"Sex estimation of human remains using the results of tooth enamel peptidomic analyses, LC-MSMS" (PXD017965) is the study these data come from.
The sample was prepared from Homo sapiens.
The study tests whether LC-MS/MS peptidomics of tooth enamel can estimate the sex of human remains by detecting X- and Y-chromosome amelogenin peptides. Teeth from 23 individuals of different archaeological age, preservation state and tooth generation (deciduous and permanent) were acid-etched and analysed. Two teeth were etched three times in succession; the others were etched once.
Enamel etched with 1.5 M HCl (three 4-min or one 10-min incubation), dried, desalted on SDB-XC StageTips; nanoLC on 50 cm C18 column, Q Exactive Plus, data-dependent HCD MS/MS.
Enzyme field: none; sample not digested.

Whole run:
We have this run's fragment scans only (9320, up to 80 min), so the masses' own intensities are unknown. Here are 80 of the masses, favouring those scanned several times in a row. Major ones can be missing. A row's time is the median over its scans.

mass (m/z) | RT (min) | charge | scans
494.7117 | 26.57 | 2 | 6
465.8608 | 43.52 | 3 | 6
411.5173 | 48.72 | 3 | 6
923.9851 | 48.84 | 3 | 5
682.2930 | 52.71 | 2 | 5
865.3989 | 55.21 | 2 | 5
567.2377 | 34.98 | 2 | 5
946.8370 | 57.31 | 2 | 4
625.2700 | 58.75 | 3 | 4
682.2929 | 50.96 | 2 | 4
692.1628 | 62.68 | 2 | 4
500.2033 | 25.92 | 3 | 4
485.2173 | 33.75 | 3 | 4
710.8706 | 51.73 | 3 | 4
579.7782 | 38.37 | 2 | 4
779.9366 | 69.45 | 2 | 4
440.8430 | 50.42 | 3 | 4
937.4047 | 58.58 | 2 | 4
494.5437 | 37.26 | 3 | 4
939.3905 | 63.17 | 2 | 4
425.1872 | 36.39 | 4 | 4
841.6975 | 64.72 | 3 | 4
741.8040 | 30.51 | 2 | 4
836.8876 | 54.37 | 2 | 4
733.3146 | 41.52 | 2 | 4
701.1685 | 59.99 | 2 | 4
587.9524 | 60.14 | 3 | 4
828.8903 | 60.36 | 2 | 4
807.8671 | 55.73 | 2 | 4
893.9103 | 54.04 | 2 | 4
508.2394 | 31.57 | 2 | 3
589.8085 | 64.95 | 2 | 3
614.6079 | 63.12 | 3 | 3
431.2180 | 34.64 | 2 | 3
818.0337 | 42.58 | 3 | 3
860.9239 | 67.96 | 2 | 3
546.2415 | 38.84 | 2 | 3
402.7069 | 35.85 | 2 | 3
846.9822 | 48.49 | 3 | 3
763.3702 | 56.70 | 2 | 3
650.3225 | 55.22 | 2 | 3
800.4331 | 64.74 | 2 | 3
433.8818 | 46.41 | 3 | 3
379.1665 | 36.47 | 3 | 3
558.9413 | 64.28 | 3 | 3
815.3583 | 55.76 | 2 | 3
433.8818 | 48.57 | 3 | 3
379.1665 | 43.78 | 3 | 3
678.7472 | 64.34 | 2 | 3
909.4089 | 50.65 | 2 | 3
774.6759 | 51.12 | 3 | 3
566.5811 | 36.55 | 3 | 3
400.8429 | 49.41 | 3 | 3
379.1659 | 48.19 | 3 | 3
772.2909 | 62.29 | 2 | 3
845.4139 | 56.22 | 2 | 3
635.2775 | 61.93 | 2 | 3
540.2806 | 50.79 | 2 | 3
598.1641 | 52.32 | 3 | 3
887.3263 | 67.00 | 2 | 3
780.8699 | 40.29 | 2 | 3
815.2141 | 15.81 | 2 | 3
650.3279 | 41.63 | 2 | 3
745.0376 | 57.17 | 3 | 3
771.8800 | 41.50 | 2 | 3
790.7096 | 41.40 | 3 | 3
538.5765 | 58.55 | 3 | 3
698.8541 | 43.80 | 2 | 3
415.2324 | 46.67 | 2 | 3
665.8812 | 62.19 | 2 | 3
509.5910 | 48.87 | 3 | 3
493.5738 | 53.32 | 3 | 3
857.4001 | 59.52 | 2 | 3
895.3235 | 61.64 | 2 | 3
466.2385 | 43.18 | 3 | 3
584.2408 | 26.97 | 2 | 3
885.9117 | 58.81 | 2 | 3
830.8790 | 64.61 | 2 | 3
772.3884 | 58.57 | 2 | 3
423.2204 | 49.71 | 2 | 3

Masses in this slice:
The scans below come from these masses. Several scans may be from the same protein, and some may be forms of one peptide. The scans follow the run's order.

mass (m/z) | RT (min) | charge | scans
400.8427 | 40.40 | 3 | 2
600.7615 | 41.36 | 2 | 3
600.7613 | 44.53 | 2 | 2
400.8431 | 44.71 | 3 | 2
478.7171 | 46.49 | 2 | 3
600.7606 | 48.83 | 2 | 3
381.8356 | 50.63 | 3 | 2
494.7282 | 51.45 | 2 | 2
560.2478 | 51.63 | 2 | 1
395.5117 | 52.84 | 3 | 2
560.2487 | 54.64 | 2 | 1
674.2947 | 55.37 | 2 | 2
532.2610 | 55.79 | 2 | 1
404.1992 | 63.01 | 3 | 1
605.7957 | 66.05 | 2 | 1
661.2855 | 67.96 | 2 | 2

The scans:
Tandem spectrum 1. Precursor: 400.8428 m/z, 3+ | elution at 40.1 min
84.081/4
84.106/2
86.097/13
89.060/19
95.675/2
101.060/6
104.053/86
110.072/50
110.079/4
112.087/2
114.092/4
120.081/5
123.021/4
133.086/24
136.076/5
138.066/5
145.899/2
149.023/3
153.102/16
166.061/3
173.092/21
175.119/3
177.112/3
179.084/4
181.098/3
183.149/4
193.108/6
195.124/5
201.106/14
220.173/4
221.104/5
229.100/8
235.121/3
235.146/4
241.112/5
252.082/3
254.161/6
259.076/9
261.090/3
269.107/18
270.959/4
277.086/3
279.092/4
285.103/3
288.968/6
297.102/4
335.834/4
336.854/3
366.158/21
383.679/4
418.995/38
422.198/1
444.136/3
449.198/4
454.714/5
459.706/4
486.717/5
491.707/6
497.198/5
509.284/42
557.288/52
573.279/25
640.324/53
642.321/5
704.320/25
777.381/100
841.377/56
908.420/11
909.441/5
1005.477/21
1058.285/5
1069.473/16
Interpreted peaks: [(173.092, "y2"), (557.288, "y5"), (704.320, "y6"), (841.377, "y7"), (486.717, "y8++"), (1069.473, "y9"), (229.100, "b2"), (497.198, "b4"), (449.198, "b7++"), (640.324, "y6-CH4SO"), (777.381, "y7-CH4SO"), (908.420, "y8-CH4SO"), (454.714, "y8-CH4SO++"), (1005.477, "y9-CH4SO"), (201.106, "a2"), (366.158, "PMH internal"), (104.053, "imm M"), (110.072, "imm H"), (112.087, "imm R-NH3")]
Sequence: MPMHM(ox)PRMPG, probability 0.90; MPMHMPRM(ox)PG, probability 0.10
Localization is not certain.

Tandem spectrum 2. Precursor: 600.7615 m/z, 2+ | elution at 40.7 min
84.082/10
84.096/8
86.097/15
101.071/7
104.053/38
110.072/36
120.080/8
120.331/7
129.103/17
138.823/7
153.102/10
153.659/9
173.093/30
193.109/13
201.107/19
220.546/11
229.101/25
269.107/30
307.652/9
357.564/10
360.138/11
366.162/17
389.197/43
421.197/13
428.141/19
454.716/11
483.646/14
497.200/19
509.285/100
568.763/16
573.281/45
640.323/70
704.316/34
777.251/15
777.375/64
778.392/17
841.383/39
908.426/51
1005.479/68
Same neutral mass as scan 1, in a different charge state. A modification may sit on another residue here, which would move the fragments between the two sites. Shared peaks include that scan's b2, b4, y2, y6 and y7.
Interpreted peaks: [(173.093, "y2"), (573.281, "y5"), (704.316, "y6"), (841.383, "y7"), (421.197, "y7++"), (229.101, "b2"), (360.138, "b3"), (497.200, "b4"), (509.285, "y5-CH4SO"), (640.323, "y6-CH4SO"), (389.197, "y7-CH4SO++"), (908.426, "y8-CH4SO"), (1005.479, "y9-CH4SO"), (201.107, "a2"), (568.763, "p-CH4SO++"), (366.162, "PMH internal"), (104.053, "imm M"), (110.072, "imm H")]
Sequence: MPMHMPRM(ox)PG, probability 0.98

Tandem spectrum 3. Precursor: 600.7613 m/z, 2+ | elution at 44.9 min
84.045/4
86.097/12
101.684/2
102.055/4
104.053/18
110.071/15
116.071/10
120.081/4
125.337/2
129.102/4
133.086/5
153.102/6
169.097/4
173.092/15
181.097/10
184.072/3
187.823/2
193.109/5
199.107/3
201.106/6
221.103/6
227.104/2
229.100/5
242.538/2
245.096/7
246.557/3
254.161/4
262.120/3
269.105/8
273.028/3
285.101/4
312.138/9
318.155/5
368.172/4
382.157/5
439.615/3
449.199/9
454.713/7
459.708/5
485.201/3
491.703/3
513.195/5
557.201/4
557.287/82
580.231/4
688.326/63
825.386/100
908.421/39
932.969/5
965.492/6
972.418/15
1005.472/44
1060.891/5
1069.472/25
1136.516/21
The same neutral mass as scan 1, at another charge, but 5 min later. A modification may sit on another residue here, which would move the fragments between the two sites. The peaks in common include that scan's b2, b7++, y2, y5 and y9.
Interpreted peaks: [(173.092, "y2"), (557.287, "y5"), (688.326, "y6"), (825.386, "y7"), (972.418, "y8"), (1069.472, "y9"), (229.100, "b2"), (513.195, "b4"), (449.199, "b7++"), (908.421, "y8-CH4SO"), (1005.472, "y9-CH4SO"), (312.138, "b3-CH4SO"), (201.106, "a2"), (485.201, "a4"), (245.096, "PM(ox) internal"), (254.161, "PR internal"), (269.105, "HM internal"), (285.101, "M(ox)H internal"), (382.157, "PM(ox)H internal"), (104.053, "imm M"), (110.071, "imm H")]
Sequence: MPM(ox)HMPRMPG, probability 0.99

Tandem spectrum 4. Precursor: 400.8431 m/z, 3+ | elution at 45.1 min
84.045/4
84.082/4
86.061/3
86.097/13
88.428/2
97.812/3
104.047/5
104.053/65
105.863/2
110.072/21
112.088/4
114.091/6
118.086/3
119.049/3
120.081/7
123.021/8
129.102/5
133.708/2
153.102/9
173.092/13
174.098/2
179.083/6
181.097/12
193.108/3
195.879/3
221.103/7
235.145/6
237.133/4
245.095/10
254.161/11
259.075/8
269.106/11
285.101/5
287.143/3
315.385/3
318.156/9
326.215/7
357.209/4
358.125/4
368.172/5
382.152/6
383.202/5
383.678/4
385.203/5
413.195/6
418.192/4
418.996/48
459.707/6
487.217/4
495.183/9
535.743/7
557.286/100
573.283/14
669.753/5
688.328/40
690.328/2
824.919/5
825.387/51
The same neutral mass as scan 3, in a different charge state and at about the same time. A modification may sit on another residue here, which would move the fragments between the two sites. Shared peaks include scan 3's y2, y5, y6 and y7.
Interpreted peaks: [(173.092, "y2"), (557.286, "y5"), (688.328, "y6"), (825.387, "y7"), (413.195, "y7++"), (245.095, "b2"), (181.097, "b2-CH4SO"), (358.125, "b3-H2O"), (495.183, "b4-H2O"), (254.161, "PR internal"), (269.106, "MH internal"), (385.203, "MPR internal"), (104.053, "imm M"), (110.072, "imm H"), (112.088, "imm R-NH3"), (174.098, "y2 M+1")]
Sequence: M(ox)PMHMPRMPG, probability 0.95

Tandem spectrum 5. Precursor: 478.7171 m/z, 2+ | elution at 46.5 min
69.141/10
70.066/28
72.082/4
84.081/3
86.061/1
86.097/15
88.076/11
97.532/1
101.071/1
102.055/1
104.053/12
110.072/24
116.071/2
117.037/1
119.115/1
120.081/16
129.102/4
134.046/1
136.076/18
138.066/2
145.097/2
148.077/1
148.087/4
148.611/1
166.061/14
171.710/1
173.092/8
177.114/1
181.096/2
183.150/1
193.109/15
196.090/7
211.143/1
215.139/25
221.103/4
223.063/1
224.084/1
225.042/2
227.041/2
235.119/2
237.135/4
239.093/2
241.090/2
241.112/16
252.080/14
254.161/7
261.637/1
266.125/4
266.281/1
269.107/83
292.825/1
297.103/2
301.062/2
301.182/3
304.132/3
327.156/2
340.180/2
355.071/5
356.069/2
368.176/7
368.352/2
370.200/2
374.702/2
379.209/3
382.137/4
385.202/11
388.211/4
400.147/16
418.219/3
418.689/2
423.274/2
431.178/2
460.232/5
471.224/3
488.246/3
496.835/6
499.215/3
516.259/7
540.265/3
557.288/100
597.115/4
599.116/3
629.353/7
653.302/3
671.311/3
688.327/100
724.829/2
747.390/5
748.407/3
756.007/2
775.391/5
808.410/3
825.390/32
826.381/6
Relative to scan 1, the neutral mass is about 244.09 Da lighter. Recurring here: that scan's y2 and y5. Moved by the same mass, divided by the ion's charge: that scan's b7++ to 327.156 (b5++ here), y6 to 460.232 (y4 here), y9 to 825.390 (y7 here).
Interpreted peaks: [(173.092, "y2"), (304.132, "y3"), (460.232, "y4"), (557.288, "y5"), (688.327, "y6"), (825.390, "y7"), (269.107, "b2"), (400.147, "b3"), (653.302, "b5"), (327.156, "b5++"), (540.265, "y5-NH3"), (382.137, "b3-H2O"), (241.112, "a2"), (254.161, "PR internal"), (385.202, "MPR internal"), (70.066, "imm P"), (104.053, "imm M"), (110.072, "imm H")]
Sequence: MHMPRMPG, probability 0.99

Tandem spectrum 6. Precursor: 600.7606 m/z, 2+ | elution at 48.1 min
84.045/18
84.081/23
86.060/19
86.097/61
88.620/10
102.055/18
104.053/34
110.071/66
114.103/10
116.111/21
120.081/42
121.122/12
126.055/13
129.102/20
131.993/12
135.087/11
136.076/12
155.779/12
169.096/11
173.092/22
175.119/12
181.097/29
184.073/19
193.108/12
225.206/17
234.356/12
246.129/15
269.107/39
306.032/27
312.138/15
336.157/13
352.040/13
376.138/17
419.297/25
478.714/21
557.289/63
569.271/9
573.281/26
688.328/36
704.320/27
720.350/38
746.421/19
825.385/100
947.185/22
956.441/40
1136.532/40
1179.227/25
Same neutral mass as scan 4, in a different charge state, but 3 min later. Shared peaks include that scan's y2, y5, y6 and y7.
Interpreted peaks: [(173.092, "y2"), (557.289, "y5"), (688.328, "y6"), (825.385, "y7"), (956.441, "y8"), (478.714, "y8++"), (376.138, "b3"), (336.157, "y6-NH3++"), (181.097, "b2-CH4SO"), (312.138, "b3-CH4SO"), (104.053, "imm M"), (110.071, "imm H")]
Sequence: M(ox)PMHMPRMPG, probability 0.98

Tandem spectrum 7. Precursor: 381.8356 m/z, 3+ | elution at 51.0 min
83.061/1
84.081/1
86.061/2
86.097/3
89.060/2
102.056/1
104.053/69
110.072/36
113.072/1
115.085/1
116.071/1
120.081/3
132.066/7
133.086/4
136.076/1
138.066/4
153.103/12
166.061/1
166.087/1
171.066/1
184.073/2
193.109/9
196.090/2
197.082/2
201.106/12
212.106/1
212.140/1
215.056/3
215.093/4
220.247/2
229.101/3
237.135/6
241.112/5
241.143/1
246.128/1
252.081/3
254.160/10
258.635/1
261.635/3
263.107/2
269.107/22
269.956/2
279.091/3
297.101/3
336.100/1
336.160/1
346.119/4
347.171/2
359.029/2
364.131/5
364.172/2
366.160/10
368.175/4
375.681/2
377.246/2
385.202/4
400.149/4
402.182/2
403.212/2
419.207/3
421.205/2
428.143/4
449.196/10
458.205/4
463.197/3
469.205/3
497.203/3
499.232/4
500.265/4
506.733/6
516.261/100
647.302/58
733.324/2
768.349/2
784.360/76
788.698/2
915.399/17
Relative to scan 1, the neutral mass is about 57.02 Da lighter. The peaks in common include scan 1's b2 and b4. Shifted by that mass, divided by the ion's charge: that scan's y2 to 116.071 (y1 here), y6 to 647.302 (y5 here), y7 to 784.360 (y6 here), y8++ to 458.205 (y7++ here).
Interpreted peaks: [(116.071, "y1"), (263.107, "y2"), (419.207, "y3"), (516.261, "y4"), (258.635, "y4++"), (647.302, "y5"), (784.360, "y6"), (915.399, "y7"), (458.205, "y7++"), (506.733, "y8++"), (229.101, "b2"), (497.203, "b4"), (402.182, "y3-NH3"), (499.232, "y4-NH3"), (201.106, "a2"), (469.205, "a4"), (241.112, "MH-CO internal"), (254.160, "PR internal"), (269.107, "MH internal"), (366.160, "PMH internal"), (385.202, "MPR internal"), (400.149, "MHM internal"), (104.053, "imm M"), (110.072, "imm H")]
Sequence: MPMHMPRM(ox)P, probability 0.98

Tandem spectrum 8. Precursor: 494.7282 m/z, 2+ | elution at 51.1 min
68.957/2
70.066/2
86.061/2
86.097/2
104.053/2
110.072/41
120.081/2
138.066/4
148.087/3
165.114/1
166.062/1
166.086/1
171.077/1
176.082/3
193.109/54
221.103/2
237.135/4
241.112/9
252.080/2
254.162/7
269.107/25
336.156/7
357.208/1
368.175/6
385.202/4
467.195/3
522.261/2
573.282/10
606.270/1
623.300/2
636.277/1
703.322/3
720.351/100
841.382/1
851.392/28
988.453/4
Interpreted peaks: [(166.086, "y1"), (336.156, "y3"), (467.195, "y4"), (623.300, "y5"), (720.351, "y6"), (851.392, "y7"), (269.107, "b2"), (522.261, "b4"), (606.270, "y5-NH3"), (703.322, "y6-NH3"), (636.277, "b5-NH3"), (241.112, "a2"), (988.453, "p"), (171.077, "P(ox)G internal"), (254.162, "PR internal"), (385.202, "MPR internal"), (70.066, "imm P"), (104.053, "imm M"), (110.072, "imm H"), (120.081, "imm F")]
Sequence: HMPRMP(ox)GF, probability 0.55; HMPRM(ox)PGF, probability 0.45
Localization is not certain.

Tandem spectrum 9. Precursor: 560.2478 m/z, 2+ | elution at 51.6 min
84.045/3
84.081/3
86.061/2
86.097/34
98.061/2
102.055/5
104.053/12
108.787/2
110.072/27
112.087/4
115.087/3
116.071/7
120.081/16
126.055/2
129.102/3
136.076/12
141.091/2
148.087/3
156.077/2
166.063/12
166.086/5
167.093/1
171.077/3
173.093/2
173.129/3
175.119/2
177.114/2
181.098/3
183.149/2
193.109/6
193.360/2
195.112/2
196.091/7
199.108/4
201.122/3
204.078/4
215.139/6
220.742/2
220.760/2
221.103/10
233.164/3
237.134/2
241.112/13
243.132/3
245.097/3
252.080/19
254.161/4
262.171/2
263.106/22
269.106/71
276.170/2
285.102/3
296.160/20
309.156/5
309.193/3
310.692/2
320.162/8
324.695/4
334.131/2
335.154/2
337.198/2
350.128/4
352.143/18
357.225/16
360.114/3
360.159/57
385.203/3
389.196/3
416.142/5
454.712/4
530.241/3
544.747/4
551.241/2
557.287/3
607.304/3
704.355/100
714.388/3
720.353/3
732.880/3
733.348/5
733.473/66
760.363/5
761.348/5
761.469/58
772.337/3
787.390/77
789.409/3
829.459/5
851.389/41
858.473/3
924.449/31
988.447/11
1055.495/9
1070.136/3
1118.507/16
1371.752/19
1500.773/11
Against scan 5, this peptide measures about 163.06 Da heavier. The peaks in common include scan 5's b2. Shifted by that mass: that scan's y6 to 851.389 (y7 here), y7 to 988.447 (y8 here).
Interpreted peaks: [(166.086, "y1"), (320.162, "y3"), (607.304, "y5"), (704.355, "y6"), (851.389, "y7"), (988.447, "y8"), (269.106, "b2"), (416.142, "b3"), (335.154, "b5++"), (787.390, "y7-CH4SO"), (924.449, "y8-CH4SO"), (352.143, "b3-CH4SO"), (241.112, "a2"), (551.241, "p-H2O++"), (385.203, "PRM internal"), (104.053, "imm M"), (110.072, "imm H"), (112.087, "imm R-NH3"), (120.081, "imm F")]
Sequence: MHM(ox)PRMPGF, probability 0.99

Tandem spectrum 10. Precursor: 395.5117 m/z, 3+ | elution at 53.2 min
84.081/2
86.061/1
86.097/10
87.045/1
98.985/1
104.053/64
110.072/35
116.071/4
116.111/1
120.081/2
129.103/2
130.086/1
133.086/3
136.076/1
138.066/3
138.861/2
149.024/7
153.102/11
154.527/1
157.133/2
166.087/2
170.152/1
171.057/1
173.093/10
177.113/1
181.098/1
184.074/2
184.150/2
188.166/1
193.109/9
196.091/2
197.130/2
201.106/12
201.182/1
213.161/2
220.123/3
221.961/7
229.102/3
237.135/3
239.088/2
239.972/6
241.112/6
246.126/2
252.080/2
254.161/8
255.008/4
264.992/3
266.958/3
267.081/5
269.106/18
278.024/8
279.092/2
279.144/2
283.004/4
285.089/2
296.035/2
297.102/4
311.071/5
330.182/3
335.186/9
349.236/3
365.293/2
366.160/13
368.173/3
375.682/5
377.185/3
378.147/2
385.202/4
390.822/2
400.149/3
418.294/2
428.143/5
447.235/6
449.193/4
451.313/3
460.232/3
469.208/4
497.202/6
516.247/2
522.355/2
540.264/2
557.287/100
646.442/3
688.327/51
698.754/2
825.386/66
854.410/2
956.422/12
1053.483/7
Against scan 1, this peptide measures about 15.99 Da lighter. Shared peaks include scan 1's b2, b4, y2 and y5. Moved by the same mass: scan 1's y6 to 688.327, y7 to 825.386, y9 to 1053.483.
Interpreted peaks: [(173.093, "y2"), (460.232, "y4"), (557.287, "y5"), (279.144, "y5++"), (688.327, "y6"), (825.386, "y7"), (956.422, "y8"), (1053.483, "y9"), (229.102, "b2"), (497.202, "b4"), (540.264, "y5-NH3"), (201.106, "a2"), (469.208, "a4"), (241.112, "MH-CO internal"), (254.161, "PR internal"), (269.106, "MH internal"), (366.160, "PMH internal"), (385.202, "MPR internal"), (400.149, "MHM internal"), (104.053, "imm M"), (110.072, "imm H")]
Sequence: MPMHMPRMPG, probability 0.99

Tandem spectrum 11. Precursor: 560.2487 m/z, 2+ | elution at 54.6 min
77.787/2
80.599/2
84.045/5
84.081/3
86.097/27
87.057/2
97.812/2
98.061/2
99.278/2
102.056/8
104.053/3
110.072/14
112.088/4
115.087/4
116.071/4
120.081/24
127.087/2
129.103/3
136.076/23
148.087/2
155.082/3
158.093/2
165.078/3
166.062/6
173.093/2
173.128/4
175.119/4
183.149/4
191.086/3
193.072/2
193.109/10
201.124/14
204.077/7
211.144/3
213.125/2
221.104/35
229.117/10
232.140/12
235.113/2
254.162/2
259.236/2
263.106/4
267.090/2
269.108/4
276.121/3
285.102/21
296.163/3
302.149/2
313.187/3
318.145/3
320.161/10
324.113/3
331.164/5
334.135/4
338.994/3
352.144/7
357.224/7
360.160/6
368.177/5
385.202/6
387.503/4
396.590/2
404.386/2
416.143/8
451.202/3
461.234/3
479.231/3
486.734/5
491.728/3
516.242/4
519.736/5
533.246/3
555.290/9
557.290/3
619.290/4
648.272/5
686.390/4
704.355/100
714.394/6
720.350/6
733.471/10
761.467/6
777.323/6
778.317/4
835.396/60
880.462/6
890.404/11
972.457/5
Same precursor as scan 9, but 3 min later. A modification may sit on another residue here, which would move the fragments between the two sites. Shared peaks include scan 9's b3, y3 and y6.
Interpreted peaks: [(320.161, "y3"), (451.202, "y4"), (704.355, "y6"), (835.396, "y7"), (972.457, "y8"), (486.734, "y8++"), (285.102, "b2"), (416.143, "b3"), (302.149, "y3-H2O"), (221.104, "b2-CH4SO"), (267.090, "b2-H2O"), (352.144, "b3-CH4SO"), (385.202, "MPR internal"), (516.242, "MPRM internal"), (104.053, "imm M"), (110.072, "imm H"), (112.088, "imm R-NH3"), (120.081, "imm F")]
Sequence: M(ox)HMPRMPGF, probability 0.99

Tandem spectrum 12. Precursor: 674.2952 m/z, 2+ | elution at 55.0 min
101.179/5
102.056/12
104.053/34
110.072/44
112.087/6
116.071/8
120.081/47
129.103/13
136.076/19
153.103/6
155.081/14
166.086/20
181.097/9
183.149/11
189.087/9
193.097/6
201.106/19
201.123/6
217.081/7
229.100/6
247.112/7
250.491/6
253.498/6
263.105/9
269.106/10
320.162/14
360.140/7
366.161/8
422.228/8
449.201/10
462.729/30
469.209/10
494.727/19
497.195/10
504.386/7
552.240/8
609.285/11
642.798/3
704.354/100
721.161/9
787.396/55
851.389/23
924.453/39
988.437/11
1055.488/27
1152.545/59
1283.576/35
Compared with scan 2, the neutral mass is about 147.07 Da heavier. Shared peaks include scan 2's b2, b3 and b4. Moved by the same mass, divided by the ion's charge: scan 2's y2 to 320.162 (y3 here), y6 to 851.389 (y7 here), y7 to 988.437 (y8 here), y7++ to 494.727 (y8++ here).
Interpreted peaks: [(166.086, "y1"), (320.162, "y3"), (704.354, "y6"), (851.389, "y7"), (988.437, "y8"), (494.727, "y8++"), (229.100, "b2"), (360.140, "b3"), (497.195, "b4"), (449.201, "b7++"), (787.396, "y7-CH4SO"), (924.453, "y8-CH4SO"), (462.729, "y8-CH4SO++"), (1055.488, "y9-CH4SO"), (1152.545, "y10-CH4SO"), (201.106, "a2"), (155.081, "PG internal"), (269.106, "MH internal"), (366.161, "PMH internal"), (104.053, "imm M"), (110.072, "imm H"), (112.087, "imm R-NH3"), (120.081, "imm F")]
Sequence: MPMHM(ox)PRMPGF, probability 0.99

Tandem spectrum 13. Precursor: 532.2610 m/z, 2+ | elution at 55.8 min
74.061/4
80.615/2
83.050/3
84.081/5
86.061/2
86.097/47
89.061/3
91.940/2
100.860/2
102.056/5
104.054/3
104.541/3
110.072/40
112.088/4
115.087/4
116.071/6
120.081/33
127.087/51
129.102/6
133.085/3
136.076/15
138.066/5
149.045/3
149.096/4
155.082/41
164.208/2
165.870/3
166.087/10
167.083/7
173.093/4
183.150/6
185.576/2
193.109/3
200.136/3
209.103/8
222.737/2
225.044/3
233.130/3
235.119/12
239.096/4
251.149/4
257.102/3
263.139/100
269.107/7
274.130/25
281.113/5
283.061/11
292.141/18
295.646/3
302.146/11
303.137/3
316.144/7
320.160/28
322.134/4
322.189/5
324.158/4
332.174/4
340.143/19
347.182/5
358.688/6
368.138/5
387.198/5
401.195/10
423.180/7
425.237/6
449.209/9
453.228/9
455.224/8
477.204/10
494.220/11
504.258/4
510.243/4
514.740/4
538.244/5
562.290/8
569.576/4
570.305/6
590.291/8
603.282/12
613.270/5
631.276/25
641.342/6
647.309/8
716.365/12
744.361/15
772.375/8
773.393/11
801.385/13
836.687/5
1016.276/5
Interpreted peaks: [(166.087, "y1"), (263.139, "y2"), (320.160, "y3"), (570.305, "y5"), (641.342, "y6"), (772.375, "y7"), (455.224, "y8++"), (155.082, "b2"), (292.141, "b3"), (423.180, "b4"), (494.220, "b5"), (631.276, "b6"), (316.144, "b6++"), (744.361, "b7"), (801.385, "b8"), (401.195, "b8++"), (274.130, "b3-H2O"), (613.270, "b6-H2O"), (127.087, "a2"), (603.282, "a6"), (716.365, "a7"), (773.393, "a8"), (209.103, "AH internal"), (235.119, "PH internal"), (251.149, "HL internal"), (269.107, "HM internal"), (322.189, "AHL internal"), (340.143, "HMA internal"), (453.228, "MAHL internal"), (477.204, "HMAH internal"), (86.097, "imm L/I"), (104.054, "imm M"), (110.072, "imm H"), (120.081, "imm F")]
Sequence: GPHMAHLGPF, probability 0.99

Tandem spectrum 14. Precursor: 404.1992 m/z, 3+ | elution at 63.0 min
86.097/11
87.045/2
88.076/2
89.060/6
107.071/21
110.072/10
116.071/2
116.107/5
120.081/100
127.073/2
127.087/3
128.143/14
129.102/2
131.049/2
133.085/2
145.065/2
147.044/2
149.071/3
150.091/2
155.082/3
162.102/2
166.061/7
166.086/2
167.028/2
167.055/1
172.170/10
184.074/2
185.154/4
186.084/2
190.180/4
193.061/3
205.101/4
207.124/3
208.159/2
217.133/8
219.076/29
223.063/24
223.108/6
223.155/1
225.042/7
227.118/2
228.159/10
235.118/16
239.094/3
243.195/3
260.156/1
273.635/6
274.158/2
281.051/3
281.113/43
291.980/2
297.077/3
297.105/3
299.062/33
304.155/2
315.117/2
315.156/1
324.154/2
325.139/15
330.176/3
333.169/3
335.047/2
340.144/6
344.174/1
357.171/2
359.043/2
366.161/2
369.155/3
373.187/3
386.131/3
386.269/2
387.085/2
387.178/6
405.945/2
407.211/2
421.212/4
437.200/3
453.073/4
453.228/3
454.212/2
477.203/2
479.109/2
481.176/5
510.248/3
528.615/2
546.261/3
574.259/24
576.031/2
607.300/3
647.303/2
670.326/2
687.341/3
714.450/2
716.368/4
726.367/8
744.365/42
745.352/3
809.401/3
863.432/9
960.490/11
Interpreted peaks: [(223.108, "y2"), (235.118, "b2"), (366.161, "b3"), (437.200, "b4"), (574.259, "b5"), (687.341, "b6"), (344.174, "b6++"), (744.365, "b7"), (421.212, "b8++"), (207.124, "a2"), (546.261, "a5"), (716.368, "a7"), (340.144, "HMA internal"), (453.228, "MAHL internal"), (477.203, "HMAH internal"), (86.097, "imm L/I"), (110.072, "imm H"), (120.081, "imm F")]
Sequence: PHMAHLGPFFG, probability 0.99

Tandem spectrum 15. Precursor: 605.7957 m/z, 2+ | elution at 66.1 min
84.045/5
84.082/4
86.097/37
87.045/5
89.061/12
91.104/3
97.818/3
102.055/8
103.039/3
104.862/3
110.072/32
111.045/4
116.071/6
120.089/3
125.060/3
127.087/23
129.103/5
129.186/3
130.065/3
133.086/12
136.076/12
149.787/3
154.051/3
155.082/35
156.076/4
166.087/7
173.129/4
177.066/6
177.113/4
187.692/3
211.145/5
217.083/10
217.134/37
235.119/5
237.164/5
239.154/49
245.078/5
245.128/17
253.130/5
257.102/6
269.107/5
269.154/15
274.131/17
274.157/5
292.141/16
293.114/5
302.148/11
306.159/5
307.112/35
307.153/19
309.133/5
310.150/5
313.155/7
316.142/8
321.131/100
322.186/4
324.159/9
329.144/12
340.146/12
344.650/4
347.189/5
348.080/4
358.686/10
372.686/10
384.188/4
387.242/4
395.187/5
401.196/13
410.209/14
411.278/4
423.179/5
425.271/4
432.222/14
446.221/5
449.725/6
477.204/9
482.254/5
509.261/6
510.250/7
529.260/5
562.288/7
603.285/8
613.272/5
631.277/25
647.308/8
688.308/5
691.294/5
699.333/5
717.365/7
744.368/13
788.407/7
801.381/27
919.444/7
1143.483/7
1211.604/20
Relative to scan 13, the neutral mass is about 147.07 Da heavier. Shared peaks include that scan's b3, b4, b6, b6++, b7, b8, b8++ and y1. Shifted by that mass: that scan's y2 to 410.209 (y3 here), y5 to 717.365 (y6 here), y6 to 788.407 (y7 here), y7 to 919.444 (y8 here).
Interpreted peaks: [(166.087, "y1"), (313.155, "y2"), (410.209, "y3"), (717.365, "y6"), (788.407, "y7"), (919.444, "y8"), (155.082, "b2"), (292.141, "b3"), (423.179, "b4"), (631.277, "b6"), (316.142, "b6++"), (744.368, "b7"), (372.686, "b7++"), (801.381, "b8"), (401.196, "b8++"), (449.725, "b9++"), (274.131, "b3-H2O"), (613.272, "b6-H2O"), (127.087, "a2"), (395.187, "a4"), (603.285, "a6"), (302.148, "GPF internal"), (322.186, "AHL internal"), (340.146, "HMA internal"), (477.204, "HMAH internal"), (86.097, "imm L/I"), (110.072, "imm H")]
Sequence: GPHMAHLGPFF, probability 0.99

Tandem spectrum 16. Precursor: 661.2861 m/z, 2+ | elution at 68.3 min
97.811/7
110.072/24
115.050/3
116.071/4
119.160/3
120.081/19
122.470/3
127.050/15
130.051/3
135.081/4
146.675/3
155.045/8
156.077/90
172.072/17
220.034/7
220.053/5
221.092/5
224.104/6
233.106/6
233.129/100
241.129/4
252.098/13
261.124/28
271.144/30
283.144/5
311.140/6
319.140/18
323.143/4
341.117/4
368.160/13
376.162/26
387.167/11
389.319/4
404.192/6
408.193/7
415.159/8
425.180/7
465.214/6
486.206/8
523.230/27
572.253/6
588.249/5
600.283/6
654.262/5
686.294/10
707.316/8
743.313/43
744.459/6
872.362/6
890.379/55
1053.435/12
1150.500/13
Interpreted peaks: [(156.077, "y1"), (319.140, "y2"), (376.162, "y3"), (523.230, "y4"), (686.294, "y5"), (743.313, "y6"), (890.379, "y7"), (1150.500, "y9"), (172.072, "b2"), (155.045, "b2-NH3"), (252.098, "b3-NH3"), (415.159, "b4-NH3"), (241.129, "a3"), (221.092, "GY internal"), (233.129, "PY-CO internal"), (261.124, "PY internal"), (283.144, "YF-CO internal"), (311.140, "YF internal"), (368.160, "YFG internal"), (408.193, "PYF internal"), (425.180, "GYFG internal"), (465.214, "PYFG internal"), (110.072, "imm H"), (120.081, "imm F")]
Sequence: GNPYFGYFGYH, probability 0.99

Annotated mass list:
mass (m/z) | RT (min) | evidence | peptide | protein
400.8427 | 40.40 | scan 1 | MPMHM(ox)PRMPG (site uncertain) | ENAM
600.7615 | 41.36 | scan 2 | MPMHMPRM(ox)PG | ENAM
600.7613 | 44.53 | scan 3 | MPM(ox)HMPRMPG | ENAM
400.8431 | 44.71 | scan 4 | M(ox)PMHMPRMPG | ENAM
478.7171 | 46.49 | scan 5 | MHMPRMPG | ENAM
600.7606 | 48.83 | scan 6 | M(ox)PMHMPRMPG | ENAM
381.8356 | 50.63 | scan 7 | MPMHMPRM(ox)P | ENAM
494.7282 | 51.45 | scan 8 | HMPRMP(ox)GF (site uncertain) | ENAM
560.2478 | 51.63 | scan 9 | MHM(ox)PRMPGF | ENAM
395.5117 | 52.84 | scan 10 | MPMHMPRMPG | ENAM
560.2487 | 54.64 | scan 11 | M(ox)HMPRMPGF | ENAM
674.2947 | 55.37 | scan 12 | MPMHM(ox)PRMPGF | ENAM
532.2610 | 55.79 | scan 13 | GPHMAHLGPF | ENAM
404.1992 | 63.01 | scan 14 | PHMAHLGPFFG | ENAM
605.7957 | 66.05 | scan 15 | GPHMAHLGPFF | ENAM
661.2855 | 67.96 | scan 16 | GNPYFGYFGYH | ENAM

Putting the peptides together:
- Scans 1, 2, 3, 4, 5, 6, 7, 8, 9, 10, 11, 12, 13, 14, 15 and 16: 10 peptides of Enamelin (ENAM, Q9NRM1). These scans cover residues 40-50, 68-79 and 196-206 of its 1142 residues.